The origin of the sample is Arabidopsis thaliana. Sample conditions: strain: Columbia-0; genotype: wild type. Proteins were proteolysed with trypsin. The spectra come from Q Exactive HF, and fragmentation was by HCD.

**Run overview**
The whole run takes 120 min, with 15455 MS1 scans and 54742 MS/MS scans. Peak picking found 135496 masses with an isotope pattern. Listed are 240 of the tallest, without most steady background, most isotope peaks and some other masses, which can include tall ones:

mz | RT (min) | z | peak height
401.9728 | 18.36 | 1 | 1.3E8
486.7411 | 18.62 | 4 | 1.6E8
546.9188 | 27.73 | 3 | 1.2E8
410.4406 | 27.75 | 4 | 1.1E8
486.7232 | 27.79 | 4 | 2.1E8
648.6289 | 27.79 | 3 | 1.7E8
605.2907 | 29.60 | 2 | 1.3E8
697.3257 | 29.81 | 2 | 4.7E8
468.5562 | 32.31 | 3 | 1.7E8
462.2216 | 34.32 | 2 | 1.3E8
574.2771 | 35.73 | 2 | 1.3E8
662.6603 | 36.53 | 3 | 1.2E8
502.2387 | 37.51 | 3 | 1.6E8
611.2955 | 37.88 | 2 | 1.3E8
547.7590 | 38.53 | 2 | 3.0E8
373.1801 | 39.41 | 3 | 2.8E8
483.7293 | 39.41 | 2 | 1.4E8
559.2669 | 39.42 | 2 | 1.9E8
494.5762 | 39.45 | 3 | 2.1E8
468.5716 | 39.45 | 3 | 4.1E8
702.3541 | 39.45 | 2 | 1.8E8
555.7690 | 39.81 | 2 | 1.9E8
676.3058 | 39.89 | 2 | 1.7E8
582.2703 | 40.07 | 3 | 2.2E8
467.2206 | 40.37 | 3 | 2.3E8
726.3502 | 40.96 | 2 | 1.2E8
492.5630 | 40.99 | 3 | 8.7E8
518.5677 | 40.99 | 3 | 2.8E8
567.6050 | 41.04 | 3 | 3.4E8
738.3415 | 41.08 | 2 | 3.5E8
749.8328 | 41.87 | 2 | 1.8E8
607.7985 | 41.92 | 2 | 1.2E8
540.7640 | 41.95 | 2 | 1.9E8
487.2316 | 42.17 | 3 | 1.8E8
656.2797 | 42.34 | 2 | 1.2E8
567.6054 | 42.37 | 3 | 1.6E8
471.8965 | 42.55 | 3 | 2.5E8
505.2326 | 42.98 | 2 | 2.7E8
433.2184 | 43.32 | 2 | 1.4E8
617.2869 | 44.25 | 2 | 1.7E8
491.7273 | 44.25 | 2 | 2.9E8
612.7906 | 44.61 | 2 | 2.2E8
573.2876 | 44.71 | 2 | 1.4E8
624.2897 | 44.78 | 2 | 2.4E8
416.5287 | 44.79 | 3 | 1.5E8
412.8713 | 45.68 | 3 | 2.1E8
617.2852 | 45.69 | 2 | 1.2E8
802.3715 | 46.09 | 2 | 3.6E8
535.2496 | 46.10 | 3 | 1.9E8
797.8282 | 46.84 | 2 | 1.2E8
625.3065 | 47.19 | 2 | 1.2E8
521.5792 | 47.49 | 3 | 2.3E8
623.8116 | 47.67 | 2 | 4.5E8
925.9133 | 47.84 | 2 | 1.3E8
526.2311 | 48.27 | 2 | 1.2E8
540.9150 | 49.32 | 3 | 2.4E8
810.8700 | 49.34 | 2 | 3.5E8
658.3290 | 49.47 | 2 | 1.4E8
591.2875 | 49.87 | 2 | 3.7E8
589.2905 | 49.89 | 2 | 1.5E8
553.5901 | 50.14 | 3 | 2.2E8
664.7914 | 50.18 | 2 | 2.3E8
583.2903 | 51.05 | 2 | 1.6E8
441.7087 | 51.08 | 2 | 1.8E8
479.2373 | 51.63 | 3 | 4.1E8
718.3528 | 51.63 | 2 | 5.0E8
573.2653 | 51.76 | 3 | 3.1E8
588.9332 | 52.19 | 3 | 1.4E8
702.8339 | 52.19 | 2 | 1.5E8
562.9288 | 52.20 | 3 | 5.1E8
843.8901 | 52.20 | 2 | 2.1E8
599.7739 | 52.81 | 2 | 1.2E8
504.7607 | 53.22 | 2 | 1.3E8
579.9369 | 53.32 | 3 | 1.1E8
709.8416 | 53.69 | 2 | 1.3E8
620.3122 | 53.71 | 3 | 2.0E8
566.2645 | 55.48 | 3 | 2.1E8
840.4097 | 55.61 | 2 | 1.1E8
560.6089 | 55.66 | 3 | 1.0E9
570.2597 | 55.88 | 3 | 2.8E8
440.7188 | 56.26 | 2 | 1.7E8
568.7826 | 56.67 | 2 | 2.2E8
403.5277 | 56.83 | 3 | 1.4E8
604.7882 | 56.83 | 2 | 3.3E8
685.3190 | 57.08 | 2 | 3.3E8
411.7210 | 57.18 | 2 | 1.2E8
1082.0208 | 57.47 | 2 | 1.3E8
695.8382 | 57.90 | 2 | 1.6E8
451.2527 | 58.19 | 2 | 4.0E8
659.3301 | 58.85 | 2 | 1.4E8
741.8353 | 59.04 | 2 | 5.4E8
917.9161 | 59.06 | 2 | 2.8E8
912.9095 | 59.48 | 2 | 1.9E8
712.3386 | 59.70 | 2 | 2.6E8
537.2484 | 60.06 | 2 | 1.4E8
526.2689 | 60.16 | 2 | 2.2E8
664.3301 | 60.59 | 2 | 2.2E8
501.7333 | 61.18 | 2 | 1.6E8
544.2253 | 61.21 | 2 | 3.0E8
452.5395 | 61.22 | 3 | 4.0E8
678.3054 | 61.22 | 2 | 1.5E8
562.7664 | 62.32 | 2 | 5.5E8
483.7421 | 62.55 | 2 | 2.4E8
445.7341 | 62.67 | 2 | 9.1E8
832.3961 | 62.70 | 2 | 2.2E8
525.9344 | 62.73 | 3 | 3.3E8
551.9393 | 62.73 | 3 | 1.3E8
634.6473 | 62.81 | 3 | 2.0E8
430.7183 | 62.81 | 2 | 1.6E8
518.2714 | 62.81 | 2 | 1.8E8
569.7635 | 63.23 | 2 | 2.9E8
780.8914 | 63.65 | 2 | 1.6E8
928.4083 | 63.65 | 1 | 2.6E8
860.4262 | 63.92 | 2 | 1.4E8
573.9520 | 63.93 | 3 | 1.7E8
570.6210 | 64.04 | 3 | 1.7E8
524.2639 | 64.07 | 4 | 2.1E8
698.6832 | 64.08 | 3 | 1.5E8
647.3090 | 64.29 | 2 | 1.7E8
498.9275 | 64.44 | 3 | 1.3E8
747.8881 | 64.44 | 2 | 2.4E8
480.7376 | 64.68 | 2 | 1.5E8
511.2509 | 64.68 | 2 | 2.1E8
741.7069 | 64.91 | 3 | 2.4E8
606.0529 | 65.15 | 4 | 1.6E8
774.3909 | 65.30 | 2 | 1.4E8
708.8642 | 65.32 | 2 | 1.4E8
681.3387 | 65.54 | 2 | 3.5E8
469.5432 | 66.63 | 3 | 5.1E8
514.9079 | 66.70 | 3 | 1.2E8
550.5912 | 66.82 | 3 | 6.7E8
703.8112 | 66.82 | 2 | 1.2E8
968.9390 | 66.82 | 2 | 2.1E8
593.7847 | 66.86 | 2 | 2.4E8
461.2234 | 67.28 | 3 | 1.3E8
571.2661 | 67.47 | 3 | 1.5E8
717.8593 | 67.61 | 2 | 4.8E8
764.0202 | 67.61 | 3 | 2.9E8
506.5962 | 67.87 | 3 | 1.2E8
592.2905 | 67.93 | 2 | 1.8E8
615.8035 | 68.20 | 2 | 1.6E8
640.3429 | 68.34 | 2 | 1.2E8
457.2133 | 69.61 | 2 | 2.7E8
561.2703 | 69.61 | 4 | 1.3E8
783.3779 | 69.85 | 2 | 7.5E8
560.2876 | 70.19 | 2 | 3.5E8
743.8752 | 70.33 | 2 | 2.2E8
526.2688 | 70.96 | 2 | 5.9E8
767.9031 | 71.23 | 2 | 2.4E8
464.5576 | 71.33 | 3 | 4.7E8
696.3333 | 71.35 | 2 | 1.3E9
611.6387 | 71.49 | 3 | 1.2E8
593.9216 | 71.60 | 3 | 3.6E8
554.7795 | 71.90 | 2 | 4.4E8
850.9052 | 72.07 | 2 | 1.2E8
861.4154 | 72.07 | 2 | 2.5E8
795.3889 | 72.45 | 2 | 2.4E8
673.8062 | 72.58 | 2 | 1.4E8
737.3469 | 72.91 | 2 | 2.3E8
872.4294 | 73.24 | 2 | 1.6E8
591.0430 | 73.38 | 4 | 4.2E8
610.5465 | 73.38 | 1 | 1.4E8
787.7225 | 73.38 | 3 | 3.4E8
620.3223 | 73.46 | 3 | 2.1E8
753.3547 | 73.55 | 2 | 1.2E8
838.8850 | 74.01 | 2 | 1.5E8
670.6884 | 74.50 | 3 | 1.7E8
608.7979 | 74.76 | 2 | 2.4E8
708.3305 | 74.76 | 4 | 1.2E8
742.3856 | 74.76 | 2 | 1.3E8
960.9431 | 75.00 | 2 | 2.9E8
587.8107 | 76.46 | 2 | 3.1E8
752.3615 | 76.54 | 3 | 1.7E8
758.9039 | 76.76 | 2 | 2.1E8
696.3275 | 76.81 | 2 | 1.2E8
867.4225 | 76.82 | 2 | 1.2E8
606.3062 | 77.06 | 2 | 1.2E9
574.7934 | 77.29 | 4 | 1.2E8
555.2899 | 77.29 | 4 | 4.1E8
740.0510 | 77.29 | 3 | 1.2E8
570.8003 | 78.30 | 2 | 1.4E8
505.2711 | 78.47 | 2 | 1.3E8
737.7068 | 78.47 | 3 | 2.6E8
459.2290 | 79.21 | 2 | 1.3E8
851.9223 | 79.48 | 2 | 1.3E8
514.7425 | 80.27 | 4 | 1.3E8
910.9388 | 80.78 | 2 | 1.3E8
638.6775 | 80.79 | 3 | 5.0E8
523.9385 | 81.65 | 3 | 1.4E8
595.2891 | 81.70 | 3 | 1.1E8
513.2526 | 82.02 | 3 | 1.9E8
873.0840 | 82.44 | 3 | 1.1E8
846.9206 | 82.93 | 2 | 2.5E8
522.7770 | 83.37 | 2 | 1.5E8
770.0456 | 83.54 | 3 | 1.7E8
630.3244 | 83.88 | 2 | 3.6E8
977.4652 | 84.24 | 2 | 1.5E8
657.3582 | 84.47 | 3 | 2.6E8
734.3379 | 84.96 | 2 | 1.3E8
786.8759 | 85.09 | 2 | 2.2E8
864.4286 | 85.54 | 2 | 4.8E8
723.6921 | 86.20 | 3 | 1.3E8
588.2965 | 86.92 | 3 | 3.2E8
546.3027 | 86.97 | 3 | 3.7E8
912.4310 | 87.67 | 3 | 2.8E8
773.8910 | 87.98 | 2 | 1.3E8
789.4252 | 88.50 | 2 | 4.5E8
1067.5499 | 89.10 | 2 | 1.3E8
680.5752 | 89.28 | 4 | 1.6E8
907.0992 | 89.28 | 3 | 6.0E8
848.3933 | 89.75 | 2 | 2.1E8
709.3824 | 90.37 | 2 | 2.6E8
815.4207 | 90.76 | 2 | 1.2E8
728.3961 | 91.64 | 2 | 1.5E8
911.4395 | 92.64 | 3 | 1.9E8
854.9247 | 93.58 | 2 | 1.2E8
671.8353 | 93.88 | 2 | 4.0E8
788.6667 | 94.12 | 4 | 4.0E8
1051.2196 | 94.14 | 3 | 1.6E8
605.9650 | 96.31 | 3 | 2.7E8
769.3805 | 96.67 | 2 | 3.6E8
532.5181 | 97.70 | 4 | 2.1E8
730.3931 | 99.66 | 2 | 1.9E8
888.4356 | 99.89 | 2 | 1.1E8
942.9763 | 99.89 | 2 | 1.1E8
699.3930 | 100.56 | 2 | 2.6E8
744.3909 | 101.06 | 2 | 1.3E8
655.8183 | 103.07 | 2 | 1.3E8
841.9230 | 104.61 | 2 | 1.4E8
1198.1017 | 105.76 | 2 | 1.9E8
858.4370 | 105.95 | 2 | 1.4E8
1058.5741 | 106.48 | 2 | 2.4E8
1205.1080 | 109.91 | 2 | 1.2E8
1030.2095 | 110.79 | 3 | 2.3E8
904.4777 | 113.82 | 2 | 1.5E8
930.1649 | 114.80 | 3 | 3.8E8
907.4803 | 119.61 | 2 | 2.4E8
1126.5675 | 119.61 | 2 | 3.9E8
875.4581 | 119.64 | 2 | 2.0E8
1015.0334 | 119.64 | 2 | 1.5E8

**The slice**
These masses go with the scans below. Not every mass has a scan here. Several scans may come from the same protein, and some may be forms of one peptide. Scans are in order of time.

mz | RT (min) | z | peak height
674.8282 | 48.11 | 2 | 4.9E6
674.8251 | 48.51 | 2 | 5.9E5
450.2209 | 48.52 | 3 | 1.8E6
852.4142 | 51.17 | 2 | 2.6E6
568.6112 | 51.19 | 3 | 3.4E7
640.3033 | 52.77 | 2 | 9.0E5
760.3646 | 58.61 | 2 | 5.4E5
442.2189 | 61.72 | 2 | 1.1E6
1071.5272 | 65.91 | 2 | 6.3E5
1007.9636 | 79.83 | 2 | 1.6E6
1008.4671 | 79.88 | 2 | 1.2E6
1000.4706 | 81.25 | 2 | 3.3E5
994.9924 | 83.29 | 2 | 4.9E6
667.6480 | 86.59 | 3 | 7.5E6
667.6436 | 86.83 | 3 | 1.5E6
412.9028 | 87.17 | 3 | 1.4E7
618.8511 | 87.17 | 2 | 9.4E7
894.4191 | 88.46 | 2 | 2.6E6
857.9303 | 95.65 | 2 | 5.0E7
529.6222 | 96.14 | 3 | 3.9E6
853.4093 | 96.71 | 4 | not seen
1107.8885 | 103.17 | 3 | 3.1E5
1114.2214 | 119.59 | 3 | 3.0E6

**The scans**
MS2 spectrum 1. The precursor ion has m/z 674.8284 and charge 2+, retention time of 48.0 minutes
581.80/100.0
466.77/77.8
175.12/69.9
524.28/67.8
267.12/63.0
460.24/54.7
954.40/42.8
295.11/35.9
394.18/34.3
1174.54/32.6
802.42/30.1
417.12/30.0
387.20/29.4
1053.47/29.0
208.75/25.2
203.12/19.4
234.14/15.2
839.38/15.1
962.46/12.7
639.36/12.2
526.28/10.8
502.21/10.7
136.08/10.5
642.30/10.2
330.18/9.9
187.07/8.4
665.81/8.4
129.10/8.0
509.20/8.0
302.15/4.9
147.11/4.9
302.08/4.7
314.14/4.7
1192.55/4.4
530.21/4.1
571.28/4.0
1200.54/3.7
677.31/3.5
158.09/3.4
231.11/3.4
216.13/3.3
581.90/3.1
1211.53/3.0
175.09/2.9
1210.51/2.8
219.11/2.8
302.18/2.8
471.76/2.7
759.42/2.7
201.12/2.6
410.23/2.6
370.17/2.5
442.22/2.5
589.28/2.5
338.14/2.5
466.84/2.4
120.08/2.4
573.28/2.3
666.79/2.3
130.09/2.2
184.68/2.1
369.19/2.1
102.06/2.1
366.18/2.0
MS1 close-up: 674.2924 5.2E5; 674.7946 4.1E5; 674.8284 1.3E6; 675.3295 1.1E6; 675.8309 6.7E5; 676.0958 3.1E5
Proposed sequence: ADDDIYLRPDR
Confidence in the match: 99%
Other contenders: none found
From: Probable beta-1,3-galactosyltransferase 14 (B3GALT14, Q8L7M1) (or a close relative)
Identified fragments:
136.08  imm(Y)
158.09  y1-NH3
175.12  y1
187.07  b2
369.19  y3-H2O
370.17  y3-NH3
387.20  y3
410.23  y6++
417.12  b4
466.77  y7++
502.21  a5
524.28  y8++
526.28  y4-NH3
530.21  b5
573.28  y9-NH3++
581.80  y9++
639.36  y5-NH3
802.42  y6-NH3
962.46  b8
1174.54  b10

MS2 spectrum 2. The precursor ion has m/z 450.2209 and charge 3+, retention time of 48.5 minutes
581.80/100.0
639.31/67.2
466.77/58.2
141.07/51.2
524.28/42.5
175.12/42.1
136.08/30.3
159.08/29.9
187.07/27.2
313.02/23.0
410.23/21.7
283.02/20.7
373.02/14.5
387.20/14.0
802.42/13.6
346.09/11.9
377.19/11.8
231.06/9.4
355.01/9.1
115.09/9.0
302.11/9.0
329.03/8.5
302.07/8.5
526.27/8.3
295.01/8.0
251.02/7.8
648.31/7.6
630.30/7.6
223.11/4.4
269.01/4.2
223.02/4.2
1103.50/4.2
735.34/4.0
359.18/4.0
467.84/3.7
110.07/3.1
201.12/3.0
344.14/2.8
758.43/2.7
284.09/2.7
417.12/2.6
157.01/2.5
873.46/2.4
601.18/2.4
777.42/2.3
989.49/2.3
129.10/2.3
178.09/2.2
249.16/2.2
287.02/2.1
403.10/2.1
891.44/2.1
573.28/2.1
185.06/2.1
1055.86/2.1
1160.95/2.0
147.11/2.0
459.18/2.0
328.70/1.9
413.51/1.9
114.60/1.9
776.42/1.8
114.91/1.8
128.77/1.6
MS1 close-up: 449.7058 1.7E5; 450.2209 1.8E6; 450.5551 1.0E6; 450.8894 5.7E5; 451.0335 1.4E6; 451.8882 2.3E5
Same neutral mass as scan 1, at another charge and at about the same time. The peaks in common include that scan's b2, b4, y1, y3, y6++, y7++, y8++ and y9++.
Proposed sequence: ADDDIYLRPDR
Confidence in the match: 99%
Other contenders: none found
From: Probable beta-1,3-galactosyltransferase 14 (B3GALT14, Q8L7M1) (or a close relative)
Identified fragments:
136.08  imm(Y)
159.08  a2
175.12  y1
187.07  b2
231.06  int(DD)
284.09  b3-H2O
328.70  y5++
344.14  int(DDI)
346.09  int(DDD)
387.20  y3
410.23  y6++
417.12  b4
466.77  y7++
524.28  y8++
526.27  y4-NH3
573.28  y9-NH3++
581.80  y9++
630.30  y10-H2O++
639.31  y10++
802.42  y6-NH3

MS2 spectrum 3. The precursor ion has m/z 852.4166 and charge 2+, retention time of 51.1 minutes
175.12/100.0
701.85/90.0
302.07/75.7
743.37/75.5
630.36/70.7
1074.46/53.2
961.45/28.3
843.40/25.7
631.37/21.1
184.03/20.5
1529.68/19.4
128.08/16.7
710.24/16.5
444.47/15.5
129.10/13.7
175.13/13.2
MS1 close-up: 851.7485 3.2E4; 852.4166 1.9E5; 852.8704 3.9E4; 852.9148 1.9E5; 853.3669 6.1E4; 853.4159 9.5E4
Proposed sequence: VSDGRLDSEDLVQDR
Confidence in the match: 90%
Other contenders: none found
From: PWWP domain-containing protein 2 (PDP2, Q9SF36)
Identified fragments:
175.12  y1
630.36  y5
701.85  y12++
743.37  b7
843.40  parent-H2O++
961.45  y8
1074.46  b10

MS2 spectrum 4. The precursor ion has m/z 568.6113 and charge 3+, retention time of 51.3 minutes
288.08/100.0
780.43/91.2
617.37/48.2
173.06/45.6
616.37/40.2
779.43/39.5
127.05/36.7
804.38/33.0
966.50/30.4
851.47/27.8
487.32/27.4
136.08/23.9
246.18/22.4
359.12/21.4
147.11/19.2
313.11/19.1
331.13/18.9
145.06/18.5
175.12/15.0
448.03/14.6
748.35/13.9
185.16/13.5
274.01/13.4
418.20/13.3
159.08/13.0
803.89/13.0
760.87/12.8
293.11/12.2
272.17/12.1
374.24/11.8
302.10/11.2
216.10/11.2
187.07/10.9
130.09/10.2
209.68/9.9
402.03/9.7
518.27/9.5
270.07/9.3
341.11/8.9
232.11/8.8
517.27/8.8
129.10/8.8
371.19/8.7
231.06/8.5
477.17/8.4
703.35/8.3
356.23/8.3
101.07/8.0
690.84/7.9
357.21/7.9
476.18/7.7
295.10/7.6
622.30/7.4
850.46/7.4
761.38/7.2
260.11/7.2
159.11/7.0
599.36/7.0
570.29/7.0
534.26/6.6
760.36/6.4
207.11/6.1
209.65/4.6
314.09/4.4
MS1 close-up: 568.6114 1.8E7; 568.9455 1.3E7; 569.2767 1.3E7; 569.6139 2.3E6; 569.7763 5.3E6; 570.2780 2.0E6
Proposed sequence: VSDGRLDSEDLVQDR
Confidence in the match: 60%
Other contenders: none found
From: PWWP domain-containing protein 2 (PDP2, Q9SF36), if the peptide is right
Identified fragments:
101.07  imm(Q)
159.11  a2
175.12  y1
418.20  y3
517.27  y4
Further peaks fit a co-eluting peptide: GDDAYELQVK (2+, m/z 569.28): y1 147.11, b2 173.06, y2 246.18, b3 288.08, b4 359.12, y3 374.24, y4 487.32, y5 616.37, y6 779.43, y7 850.46

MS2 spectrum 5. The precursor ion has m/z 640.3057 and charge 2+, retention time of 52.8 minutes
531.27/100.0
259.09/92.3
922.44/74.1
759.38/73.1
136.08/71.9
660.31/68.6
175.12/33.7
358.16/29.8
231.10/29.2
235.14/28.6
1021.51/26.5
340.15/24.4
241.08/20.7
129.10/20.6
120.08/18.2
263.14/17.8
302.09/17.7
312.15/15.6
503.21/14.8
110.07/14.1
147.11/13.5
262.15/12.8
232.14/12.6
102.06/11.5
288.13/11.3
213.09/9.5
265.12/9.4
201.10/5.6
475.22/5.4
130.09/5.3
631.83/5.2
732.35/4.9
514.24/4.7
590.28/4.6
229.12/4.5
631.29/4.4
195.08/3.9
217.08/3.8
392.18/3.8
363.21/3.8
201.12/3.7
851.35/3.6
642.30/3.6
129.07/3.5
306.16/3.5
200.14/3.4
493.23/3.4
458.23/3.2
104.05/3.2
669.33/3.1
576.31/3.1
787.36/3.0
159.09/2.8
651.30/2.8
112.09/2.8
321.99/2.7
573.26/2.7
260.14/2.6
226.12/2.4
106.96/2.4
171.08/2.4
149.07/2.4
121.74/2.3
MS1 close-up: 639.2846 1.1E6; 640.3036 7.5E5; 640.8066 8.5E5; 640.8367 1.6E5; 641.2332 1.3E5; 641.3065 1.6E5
Proposed sequence: EEVYVEPQMR
Confidence in the match: 99%
Other contenders: none found
From: Paired amphipathic helix protein Sin3-like 5 (SNL5, Q9XIE1)
Identified fragments:
102.06  a1
104.05  imm(M)
112.09  imm(R-NH3)
136.08  imm(Y)
175.12  y1
201.12  int(EV-CO)
226.12  int(PQ)
229.12  int(EV)
231.10  a2
235.14  int(VY-CO)
241.08  b2-H2O
259.09  b2
263.14  int(VY)
306.16  y2
340.15  b3-H2O
358.16  b3
392.18  int(EVY)
503.21  b4-H2O
514.24  y4-NH3
531.27  y4
631.29  parent-H2O++
642.30  y5-H2O
660.31  y5
759.38  y6
922.44  y7
1021.51  y8

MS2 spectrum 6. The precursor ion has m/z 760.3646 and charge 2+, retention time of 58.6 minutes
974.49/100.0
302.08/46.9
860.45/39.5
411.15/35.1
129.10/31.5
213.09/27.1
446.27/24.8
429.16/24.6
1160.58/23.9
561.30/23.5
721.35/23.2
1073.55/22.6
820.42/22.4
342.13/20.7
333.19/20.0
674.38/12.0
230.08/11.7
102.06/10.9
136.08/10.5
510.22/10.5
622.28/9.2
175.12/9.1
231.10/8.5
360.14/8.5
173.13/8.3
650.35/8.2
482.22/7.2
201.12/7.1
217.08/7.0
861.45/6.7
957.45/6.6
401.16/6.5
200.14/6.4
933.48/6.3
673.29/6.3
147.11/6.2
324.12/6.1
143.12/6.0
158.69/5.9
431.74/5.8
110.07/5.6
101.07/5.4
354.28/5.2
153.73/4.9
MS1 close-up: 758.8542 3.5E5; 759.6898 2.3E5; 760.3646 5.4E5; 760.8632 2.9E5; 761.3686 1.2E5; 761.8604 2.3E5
Proposed sequence: ETESVNGELDLGTR
Confidence in the match: 99%
Other contenders: none found
From: PWWP domain-containing protein 2 (PDP2, Q9SF36)
Identified fragments:
102.06  a1
175.12  y1
213.09  b2-H2O
217.08  int(ES)
231.10  b2
333.19  y3
342.13  b3-H2O
360.14  b3
429.16  b4-H2O
446.27  y4
561.30  y5
674.38  y6
974.49  y9
1073.55  y10
1160.58  y11

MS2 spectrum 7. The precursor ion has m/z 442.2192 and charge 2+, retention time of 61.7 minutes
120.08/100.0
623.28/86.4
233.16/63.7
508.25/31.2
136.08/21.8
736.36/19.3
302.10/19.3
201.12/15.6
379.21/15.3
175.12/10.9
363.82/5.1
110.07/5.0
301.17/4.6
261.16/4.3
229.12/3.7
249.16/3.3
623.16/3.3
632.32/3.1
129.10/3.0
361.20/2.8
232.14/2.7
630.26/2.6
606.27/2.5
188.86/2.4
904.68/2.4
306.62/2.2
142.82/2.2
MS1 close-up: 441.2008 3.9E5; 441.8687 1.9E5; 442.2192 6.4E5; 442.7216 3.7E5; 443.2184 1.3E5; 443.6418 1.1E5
Proposed sequence: FLDEGFR
Confidence in the match: 50%
Other contenders: FIDEGFR (prob. 50%)
Mass alone cannot separate the I and L versions.
From: Protein trichome birefringence-like 10 (TBL10, Q9LDG2) (or a close relative)
Identified fragments for the first candidate:
120.08  imm(F)
175.12  y1
201.12  int(LD-CO)
229.12  int(LD)
233.16  a2
261.16  b2
302.10  int(DEG)
361.20  y3-H2O
379.21  y3
508.25  y4
623.28  y5
736.36  y6

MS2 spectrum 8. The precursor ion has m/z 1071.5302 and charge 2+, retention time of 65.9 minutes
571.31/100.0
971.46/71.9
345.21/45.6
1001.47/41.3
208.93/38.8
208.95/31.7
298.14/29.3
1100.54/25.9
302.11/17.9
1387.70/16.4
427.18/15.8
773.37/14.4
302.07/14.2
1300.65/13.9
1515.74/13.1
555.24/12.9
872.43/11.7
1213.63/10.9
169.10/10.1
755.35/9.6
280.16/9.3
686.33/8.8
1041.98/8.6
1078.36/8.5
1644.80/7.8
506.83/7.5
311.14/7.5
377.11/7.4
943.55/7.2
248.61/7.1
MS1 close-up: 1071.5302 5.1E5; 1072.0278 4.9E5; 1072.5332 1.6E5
Proposed sequence: ISPAEEQSSLVEVSDPEPTK
Confidence in the match: 99%
Other contenders: none found
From: PWWP domain-containing protein 2 (PDP2, Q9SF36)
Identified fragments:
169.10  int(PA)
280.16  b3-H2O
298.14  int(PAE)
345.21  y3
427.18  int(PAEE)
555.24  int(PAEEQ)
571.31  y5
686.33  y6
755.35  b7
773.37  y7
872.43  y8
971.46  y18++
1001.47  y9
1100.54  y10
1213.63  y11
1300.65  y12
1387.70  y13
1515.74  y14
1644.80  y15

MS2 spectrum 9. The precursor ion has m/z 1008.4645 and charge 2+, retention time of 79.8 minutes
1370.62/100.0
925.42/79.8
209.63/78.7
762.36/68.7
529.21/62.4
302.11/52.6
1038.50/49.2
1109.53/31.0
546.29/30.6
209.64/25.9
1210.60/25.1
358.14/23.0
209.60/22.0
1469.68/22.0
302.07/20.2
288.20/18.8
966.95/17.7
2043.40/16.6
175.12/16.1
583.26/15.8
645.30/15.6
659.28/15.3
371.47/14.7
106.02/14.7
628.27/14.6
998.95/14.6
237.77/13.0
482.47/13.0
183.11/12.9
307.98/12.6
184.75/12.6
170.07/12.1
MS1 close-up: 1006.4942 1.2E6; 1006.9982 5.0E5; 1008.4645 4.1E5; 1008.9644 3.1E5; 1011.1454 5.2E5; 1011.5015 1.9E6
Proposed sequence: QVM(+15.99)NGVC(+57.02)TALYTDEELR selected as M+1
Confidence in the match: 98%
Other contenders: none found
From: Outer envelope pore protein 37, chloroplastic (OEP37, O80565)
Identified fragments:
175.12  y1
288.20  y2
358.14  b3-NH3
529.21  b5-NH3
546.29  y4
628.27  b6-NH3
645.30  b6
762.36  y6
925.42  y7
998.95  parent-H2O++
1038.50  y8
1109.53  y9
1210.60  y10
1370.62  y11
1469.68  y12

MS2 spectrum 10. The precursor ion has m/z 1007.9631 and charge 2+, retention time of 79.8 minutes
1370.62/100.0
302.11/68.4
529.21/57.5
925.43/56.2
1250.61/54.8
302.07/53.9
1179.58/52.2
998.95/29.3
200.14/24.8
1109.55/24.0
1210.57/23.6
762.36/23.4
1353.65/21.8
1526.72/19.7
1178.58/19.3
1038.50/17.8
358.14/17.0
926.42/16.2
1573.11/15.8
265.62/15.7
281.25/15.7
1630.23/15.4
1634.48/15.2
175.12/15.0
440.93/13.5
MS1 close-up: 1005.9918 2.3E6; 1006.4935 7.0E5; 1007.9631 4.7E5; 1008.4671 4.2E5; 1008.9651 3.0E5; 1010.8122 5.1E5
Proposed sequence: QVM(+15.99)NGVC(+57.02)TALYTDEELR
Confidence in the match: 99%
Other contenders: none found
From: Outer envelope pore protein 37, chloroplastic (OEP37, O80565)
Identified fragments:
175.12  y1
200.14  a2
358.14  b3-NH3
529.21  b5-NH3
762.36  y6
925.43  y7
998.95  parent-H2O++
1038.50  y8
1109.55  y9
1370.62  y11
1526.72  y13

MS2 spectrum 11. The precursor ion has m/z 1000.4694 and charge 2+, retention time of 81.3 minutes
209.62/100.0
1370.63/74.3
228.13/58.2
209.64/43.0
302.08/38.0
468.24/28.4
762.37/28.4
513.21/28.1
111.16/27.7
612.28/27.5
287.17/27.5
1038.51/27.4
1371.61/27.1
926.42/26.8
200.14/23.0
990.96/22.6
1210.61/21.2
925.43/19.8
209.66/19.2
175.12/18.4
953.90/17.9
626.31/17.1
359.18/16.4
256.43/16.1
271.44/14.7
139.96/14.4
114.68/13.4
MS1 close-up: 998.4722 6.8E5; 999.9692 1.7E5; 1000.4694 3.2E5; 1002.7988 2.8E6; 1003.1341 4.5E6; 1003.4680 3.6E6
Proposed sequence: QVMNGVC(+57.02)TALYTDEELR selected as M+1
Confidence in the match: 90%
Other contenders: none found
From: Outer envelope pore protein 37, chloroplastic (OEP37, O80565)
Identified fragments:
175.12  y1
200.14  a2
228.13  b2
513.21  b5-NH3
612.28  b6-NH3
762.37  y6
925.43  y7
990.96  parent-H2O++
1038.51  y8
1210.61  y10
1370.63  y11

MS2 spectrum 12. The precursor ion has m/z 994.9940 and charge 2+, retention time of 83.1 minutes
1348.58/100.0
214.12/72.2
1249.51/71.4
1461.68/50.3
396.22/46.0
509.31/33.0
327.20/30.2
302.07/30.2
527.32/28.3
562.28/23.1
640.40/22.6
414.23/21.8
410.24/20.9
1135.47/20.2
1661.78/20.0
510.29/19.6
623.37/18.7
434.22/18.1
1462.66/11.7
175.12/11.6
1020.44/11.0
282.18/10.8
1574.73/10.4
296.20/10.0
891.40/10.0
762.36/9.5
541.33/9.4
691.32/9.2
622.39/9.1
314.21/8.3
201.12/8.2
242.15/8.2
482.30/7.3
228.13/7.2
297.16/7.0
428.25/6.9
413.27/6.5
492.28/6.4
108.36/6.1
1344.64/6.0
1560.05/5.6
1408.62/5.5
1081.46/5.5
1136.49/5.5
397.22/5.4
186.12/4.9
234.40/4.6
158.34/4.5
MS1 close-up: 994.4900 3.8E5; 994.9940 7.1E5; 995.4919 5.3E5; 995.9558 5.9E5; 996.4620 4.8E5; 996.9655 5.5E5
Proposed sequence: VNISLIVNDEEAEQC(+57.02)VR selected as M+1
Confidence in the match: 99%
Other contenders: none found
From: Aspartokinase 2, chloroplastic (AK2, O23653)
Identified fragments:
175.12  y1
186.12  a2
201.12  int(IS)
214.12  b2
228.13  int(NI)
296.20  int(ISL-H2O)
314.21  int(ISL)
327.20  b3
396.22  b4-H2O
413.27  int(SLIV)
414.23  b4
428.25  int(NISL)
434.22  y3
509.31  b5-H2O
510.29  b5-NH3
527.32  b5
562.28  y4
622.39  b6-H2O
623.37  b6-NH3
640.40  b6
691.32  y5
762.36  y6
891.40  y7
1020.44  y8
1135.47  y9
1249.51  y10
1348.58  y11
1461.68  y12
1661.78  y14

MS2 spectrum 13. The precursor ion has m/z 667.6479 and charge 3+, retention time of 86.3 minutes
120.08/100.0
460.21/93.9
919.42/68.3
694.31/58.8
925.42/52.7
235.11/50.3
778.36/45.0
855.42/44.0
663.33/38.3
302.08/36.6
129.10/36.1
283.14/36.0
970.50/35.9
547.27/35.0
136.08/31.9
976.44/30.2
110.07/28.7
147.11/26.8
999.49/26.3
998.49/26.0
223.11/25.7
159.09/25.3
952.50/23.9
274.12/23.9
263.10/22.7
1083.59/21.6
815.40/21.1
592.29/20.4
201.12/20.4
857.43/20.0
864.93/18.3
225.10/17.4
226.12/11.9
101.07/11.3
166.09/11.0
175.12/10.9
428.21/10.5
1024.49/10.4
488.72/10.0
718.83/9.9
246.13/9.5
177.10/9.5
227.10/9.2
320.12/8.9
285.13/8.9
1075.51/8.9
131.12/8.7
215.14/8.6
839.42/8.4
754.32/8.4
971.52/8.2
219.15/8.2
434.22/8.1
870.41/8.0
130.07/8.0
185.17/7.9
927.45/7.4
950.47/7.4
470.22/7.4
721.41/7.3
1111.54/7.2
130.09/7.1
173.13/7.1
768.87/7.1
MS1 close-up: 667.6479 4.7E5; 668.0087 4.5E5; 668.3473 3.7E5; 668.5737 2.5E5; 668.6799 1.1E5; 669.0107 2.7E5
Proposed sequence: SHPWWPGQVFDASAATDK selected as M+1
Confidence in the match: 98%
Other contenders: none found
From: PWWP domain-containing protein 2 (PDP2, Q9SF36)
Identified fragments:
101.07  imm(Q)
110.07  imm(H)
120.08  imm(F)
129.10  y1-H2O
130.09  y1-NH3
147.11  y1
159.09  imm(W)
225.10  b2
283.14  int(PGQ)
434.22  y4
470.22  int(PWW)
488.72  b8++
592.29  y6
663.33  y7
694.31  b5
778.36  y8
925.42  y9
976.44  b8
1024.49  y10
1075.51  b9

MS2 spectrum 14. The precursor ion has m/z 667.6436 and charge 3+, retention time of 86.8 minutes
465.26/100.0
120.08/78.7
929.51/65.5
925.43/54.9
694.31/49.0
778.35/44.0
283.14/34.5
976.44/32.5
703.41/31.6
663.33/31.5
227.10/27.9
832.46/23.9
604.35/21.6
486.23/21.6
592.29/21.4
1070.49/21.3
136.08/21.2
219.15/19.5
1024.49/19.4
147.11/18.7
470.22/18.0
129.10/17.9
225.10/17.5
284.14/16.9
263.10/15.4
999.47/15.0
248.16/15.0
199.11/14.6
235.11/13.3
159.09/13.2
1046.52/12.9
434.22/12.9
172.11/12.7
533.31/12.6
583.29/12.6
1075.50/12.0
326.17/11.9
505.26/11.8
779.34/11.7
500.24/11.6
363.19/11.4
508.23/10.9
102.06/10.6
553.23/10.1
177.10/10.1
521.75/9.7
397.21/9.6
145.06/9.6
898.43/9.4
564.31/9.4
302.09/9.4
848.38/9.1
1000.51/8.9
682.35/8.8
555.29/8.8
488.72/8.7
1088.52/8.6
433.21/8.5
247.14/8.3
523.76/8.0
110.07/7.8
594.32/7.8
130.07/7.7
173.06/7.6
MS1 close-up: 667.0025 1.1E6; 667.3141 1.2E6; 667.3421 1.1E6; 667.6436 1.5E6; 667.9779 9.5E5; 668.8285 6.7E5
Proposed sequence: SHPWWPGQVFDASAATDK selected as M+1
Confidence in the match: 90%
Other contenders: none found
From: PWWP domain-containing protein 2 (PDP2, Q9SF36)
Identified fragments:
110.07  imm(H)
120.08  imm(F)
129.10  y1-H2O
147.11  y1
159.09  imm(W)
225.10  b2
283.14  int(PGQ)
363.19  y3
433.21  int(VFDA)
434.22  y4
470.22  int(PWW)
488.72  b8++
505.26  y5
508.23  b4
592.29  y6
663.33  y7
694.31  b5
778.35  y8
848.38  b7
925.43  y9
976.44  b8
1024.49  y10
1075.50  b9

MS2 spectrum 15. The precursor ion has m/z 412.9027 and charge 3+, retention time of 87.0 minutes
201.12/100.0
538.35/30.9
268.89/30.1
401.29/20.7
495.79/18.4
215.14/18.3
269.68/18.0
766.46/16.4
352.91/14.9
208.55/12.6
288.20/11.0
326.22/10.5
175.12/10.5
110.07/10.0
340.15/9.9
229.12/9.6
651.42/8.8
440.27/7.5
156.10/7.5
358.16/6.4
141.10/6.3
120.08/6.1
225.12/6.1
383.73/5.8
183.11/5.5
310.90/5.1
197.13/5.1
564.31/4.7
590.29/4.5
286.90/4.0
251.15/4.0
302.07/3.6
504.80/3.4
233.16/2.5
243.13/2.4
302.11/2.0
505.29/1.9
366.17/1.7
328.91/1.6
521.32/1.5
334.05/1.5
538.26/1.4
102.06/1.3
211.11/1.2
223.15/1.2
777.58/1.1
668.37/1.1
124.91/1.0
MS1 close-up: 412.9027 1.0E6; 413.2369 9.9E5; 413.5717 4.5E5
Proposed sequence: DIELDIHIIR
Confidence in the match: 99%
Other contenders: none found
From: hypothetical protein (At2g05260, A0A178VX12)
Identified fragments:
102.06  imm(E)
110.07  imm(H)
175.12  y1
201.12  a2
211.11  b2-H2O
215.14  int(IE-CO)
223.15  int(IH-CO)
225.12  int(IE-H2O)
229.12  b2
243.13  int(IE)
251.15  int(IH)
269.68  y4++
288.20  y2
326.22  y5++
340.15  b3-H2O
358.16  b3
366.17  int(DIH)
383.73  y6++
401.29  y3
440.27  y7++
495.79  y8-H2O++
504.80  y8++
521.32  y4-NH3
538.35  y4
651.42  y5
766.46  y6

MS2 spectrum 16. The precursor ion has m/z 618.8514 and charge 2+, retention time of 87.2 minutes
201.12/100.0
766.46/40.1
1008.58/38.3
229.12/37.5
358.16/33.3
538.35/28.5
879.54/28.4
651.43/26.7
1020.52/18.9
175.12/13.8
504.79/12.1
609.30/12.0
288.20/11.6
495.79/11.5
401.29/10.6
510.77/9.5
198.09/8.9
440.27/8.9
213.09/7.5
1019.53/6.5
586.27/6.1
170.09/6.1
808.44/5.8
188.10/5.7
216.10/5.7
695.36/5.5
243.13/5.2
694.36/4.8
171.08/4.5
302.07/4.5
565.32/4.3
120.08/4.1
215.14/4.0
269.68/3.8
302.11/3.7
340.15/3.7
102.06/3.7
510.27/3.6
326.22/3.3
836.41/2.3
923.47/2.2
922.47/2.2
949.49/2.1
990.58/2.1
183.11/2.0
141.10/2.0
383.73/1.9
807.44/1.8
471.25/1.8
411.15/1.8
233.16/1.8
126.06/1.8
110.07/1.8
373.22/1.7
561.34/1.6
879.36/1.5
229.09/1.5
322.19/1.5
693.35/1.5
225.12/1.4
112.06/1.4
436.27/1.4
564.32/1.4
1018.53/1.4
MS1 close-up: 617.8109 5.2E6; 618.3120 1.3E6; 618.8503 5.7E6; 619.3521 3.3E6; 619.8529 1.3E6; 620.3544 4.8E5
Same neutral mass as scan 15, in a different charge state and at about the same time. Shared peaks include scan 15's y3, y4, y5, y5++, y6, y6++, y7++ and y8++.
Proposed sequence: DIELDIHIIR
Confidence in the match: 99%
Other contenders: none found
From: hypothetical protein (At2g05260, A0A178VX12)
Identified fragments:
102.06  imm(E)
110.07  imm(H)
175.12  y1
201.12  a2
215.14  int(IE-CO)
225.12  int(IE-H2O)
229.12  b2
243.13  int(IE)
288.20  y2
326.22  y5++
340.15  b3-H2O
358.16  b3
383.73  y6++
401.29  y3
440.27  y7++
471.25  b4
495.79  y8-H2O++
504.79  y8++
538.35  y4
561.34  y9++
586.27  b5
651.43  y5
766.46  y6
836.41  b7
879.54  y7
990.58  y8-H2O
1008.58  y8

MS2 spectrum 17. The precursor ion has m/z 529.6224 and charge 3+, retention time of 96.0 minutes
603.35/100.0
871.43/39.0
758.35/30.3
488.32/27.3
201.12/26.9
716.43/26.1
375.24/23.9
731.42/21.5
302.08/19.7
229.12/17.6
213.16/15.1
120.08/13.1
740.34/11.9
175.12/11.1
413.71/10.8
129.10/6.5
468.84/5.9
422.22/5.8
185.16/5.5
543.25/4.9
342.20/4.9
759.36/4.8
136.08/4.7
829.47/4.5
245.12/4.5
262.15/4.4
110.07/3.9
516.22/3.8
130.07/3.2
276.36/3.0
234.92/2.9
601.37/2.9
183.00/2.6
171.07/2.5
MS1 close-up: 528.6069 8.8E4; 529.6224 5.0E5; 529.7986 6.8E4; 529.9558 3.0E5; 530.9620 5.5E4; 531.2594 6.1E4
Proposed sequence: IEHYTNIIDLLSR
Confidence in the match: 99%
Other contenders: none found
From: Pentatricopeptide repeat-containing protein At2g34400 (PCMP-E23, O64705)
Identified fragments:
110.07  imm(H)
136.08  imm(Y)
175.12  y1
201.12  int(LS)
229.12  int(ID)
245.12  y2-NH3
262.15  y2
342.20  int(IID)
375.24  y3
488.32  y4
516.22  int(HYTN)
543.25  b4
603.35  y5
716.43  y6
740.34  b6-H2O
758.35  b6
871.43  b7

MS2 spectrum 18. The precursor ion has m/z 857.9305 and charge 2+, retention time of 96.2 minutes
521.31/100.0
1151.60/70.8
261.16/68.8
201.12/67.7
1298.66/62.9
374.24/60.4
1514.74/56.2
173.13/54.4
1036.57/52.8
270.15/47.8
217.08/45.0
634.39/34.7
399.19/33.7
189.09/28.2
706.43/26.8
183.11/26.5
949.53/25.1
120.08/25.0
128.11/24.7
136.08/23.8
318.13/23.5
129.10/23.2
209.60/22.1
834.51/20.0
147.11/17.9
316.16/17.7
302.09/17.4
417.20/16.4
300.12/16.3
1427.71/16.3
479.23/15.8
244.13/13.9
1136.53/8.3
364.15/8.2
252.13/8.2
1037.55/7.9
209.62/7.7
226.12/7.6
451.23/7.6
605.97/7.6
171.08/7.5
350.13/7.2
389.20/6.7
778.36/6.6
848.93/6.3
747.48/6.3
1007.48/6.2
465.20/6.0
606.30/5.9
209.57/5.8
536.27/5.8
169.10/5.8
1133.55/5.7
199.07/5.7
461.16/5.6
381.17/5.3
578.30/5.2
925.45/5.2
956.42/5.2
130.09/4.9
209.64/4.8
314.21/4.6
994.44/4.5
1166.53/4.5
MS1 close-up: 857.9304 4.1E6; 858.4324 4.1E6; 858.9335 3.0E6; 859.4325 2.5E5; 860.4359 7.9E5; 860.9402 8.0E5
Proposed sequence: VTSEFDSDSLLFLNK
Confidence in the match: 99%
Other contenders: none found
From: Outer envelope pore protein 37, chloroplastic (OEP37, O80565)
Identified fragments:
120.08  imm(F)
129.10  y1-H2O
130.09  y1-NH3
147.11  y1
171.08  int(TS-H2O)
173.13  a2
183.11  b2-H2O
189.09  int(TS)
199.07  int(SE-H2O)
201.12  b2
217.08  int(SE)
244.13  y2-NH3
261.16  y2
270.15  b3-H2O
300.12  int(TSE-H2O)
314.21  int(SLL)
318.13  int(TSE)
350.13  int(FDS)
364.15  int(SEF)
374.24  y3
389.20  a4
399.19  b4-H2O
417.20  b4
465.20  int(TSEF)
521.31  y4
634.39  y5
747.48  y6
834.51  y7
848.93  parent-H2O++
949.53  y8
1036.57  y9
1151.60  y10
1298.66  y11
1427.71  y12
1514.74  y13

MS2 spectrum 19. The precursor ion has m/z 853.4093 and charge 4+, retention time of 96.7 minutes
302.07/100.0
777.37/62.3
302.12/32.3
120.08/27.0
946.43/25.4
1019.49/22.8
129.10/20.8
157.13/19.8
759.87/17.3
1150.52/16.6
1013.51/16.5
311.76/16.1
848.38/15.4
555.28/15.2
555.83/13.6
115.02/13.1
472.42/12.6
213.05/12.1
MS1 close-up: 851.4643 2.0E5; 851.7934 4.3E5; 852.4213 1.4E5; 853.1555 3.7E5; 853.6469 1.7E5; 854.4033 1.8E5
Proposed sequence: RLMDYGFHGPTM(+15.99)SWPVPGTLMIEPTESESK selected as M+1
Confidence in the match: 25%
Other contenders: RLM(+15.99)DYGFHGPTMSWPVPGTLMIEPTESESK selected as M+1 (prob. 25%); RLMDYGFHGPTMSW(+15.99)PVPGTLMIEPTESESK selected as M+1 (prob. 5%)
Same sequence; the site is what is uncertain.
From: Glycine dehydrogenase (decarboxylating) 1, mitochondrial (GLDP1, Q94B78) (or a close relative), if the peptide is right
Identified fragments for the first candidate:
120.08  imm(F)
129.10  y1-H2O
759.87  y14++
777.37  y7
848.38  b14++
946.43  b16++
1019.49  y9
1150.52  y10

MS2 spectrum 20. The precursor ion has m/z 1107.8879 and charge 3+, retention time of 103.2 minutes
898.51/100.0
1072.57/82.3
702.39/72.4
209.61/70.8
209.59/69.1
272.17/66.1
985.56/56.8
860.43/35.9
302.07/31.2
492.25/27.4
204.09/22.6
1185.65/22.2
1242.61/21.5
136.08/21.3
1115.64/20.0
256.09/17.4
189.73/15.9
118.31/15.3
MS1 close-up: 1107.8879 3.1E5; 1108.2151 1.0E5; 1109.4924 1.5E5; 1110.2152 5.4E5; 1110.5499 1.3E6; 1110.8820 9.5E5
Proposed sequence: AQQGEVAM(+15.99)EANLTEPGYSLELSSPVPIGYPR selected as M+2
Confidence in the match: 50%
Other contenders: none found
From: Outer envelope pore protein 37, chloroplastic (OEP37, O80565), if the peptide is right
Identified fragments:
136.08  imm(Y)
209.61  y3-NH3++
272.17  y2
492.25  y4
702.39  y6
898.51  y8
985.56  y9
1072.57  y10
1185.65  y11

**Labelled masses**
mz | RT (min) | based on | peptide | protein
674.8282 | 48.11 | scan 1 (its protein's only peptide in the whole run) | ADDDIYLRPDR | B3GALT14 (or a close relative) (rests on one peptide)
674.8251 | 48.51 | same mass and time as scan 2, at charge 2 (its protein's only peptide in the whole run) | ADDDIYLRPDR | B3GALT14 (or a close relative) (rests on one peptide)
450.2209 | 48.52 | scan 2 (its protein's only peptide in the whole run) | ADDDIYLRPDR | B3GALT14 (or a close relative) (rests on one peptide)
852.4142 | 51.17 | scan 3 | VSDGRLDSEDLVQDR | PDP2
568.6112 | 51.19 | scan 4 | VSDGRLDSEDLVQDR (uncertain) | PDP2, if the peptide is right
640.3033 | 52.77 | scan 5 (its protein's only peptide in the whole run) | EEVYVEPQMR | SNL5 (rests on one peptide)
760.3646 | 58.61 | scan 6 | ETESVNGELDLGTR | PDP2
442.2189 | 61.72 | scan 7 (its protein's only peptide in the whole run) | FLDEGFR (I or L uncertain) | TBL10 (or a close relative) (rests on one peptide)
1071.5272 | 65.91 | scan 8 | ISPAEEQSSLVEVSDPEPTK | PDP2
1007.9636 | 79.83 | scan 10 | QVM(+15.99)NGVC(+57.02)TALYTDEELR | OEP37
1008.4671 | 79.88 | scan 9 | QVM(+15.99)NGVC(+57.02)TALYTDEELR selected as M+1 | OEP37
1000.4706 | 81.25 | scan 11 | QVMNGVC(+57.02)TALYTDEELR selected as M+1 | OEP37
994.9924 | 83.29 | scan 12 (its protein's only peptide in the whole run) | VNISLIVNDEEAEQC(+57.02)VR selected as M+1 | AK2 (rests on one peptide)
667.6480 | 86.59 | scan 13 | SHPWWPGQVFDASAATDK selected as M+1 | PDP2
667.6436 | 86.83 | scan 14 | SHPWWPGQVFDASAATDK selected as M+1 | PDP2
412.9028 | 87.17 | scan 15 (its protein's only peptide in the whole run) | DIELDIHIIR | hypothetical protein (A0A178VX12) (rests on one peptide)
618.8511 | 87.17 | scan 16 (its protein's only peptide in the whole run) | DIELDIHIIR | hypothetical protein (A0A178VX12) (rests on one peptide)
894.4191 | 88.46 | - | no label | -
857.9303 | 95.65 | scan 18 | VTSEFDSDSLLFLNK | OEP37
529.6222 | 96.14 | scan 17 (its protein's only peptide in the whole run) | IEHYTNIIDLLSR | PCMP-E23 (rests on one peptide)
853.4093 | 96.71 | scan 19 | RLMDYGFHGPTM(+15.99)SWPVPGTLMIEPTESESK selected as M+1 (only a guess) | GLDP1 (or a close relative), if the peptide is right
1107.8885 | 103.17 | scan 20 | AQQGEVAM(+15.99)EANLTEPGYSLELSSPVPIGYPR selected as M+2 (uncertain) | OEP37, if the peptide is right
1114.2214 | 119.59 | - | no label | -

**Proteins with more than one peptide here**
- Scans 3, 6, 8, 13 and 14: 4 peptides of PWWP domain-containing protein 2 (PDP2, Q9SF36). These scans cover residues 70-83, 136-150, 209-226 and 395-414 of its 726 residues. Scan 4 may belong here too.
- Scans 9, 10, 11 and 18: 2 peptides of Outer envelope pore protein 37, chloroplastic (OEP37, O80565). These scans cover residues 57-71 and 206-222 of its 343 residues. Scan 20 may belong here too.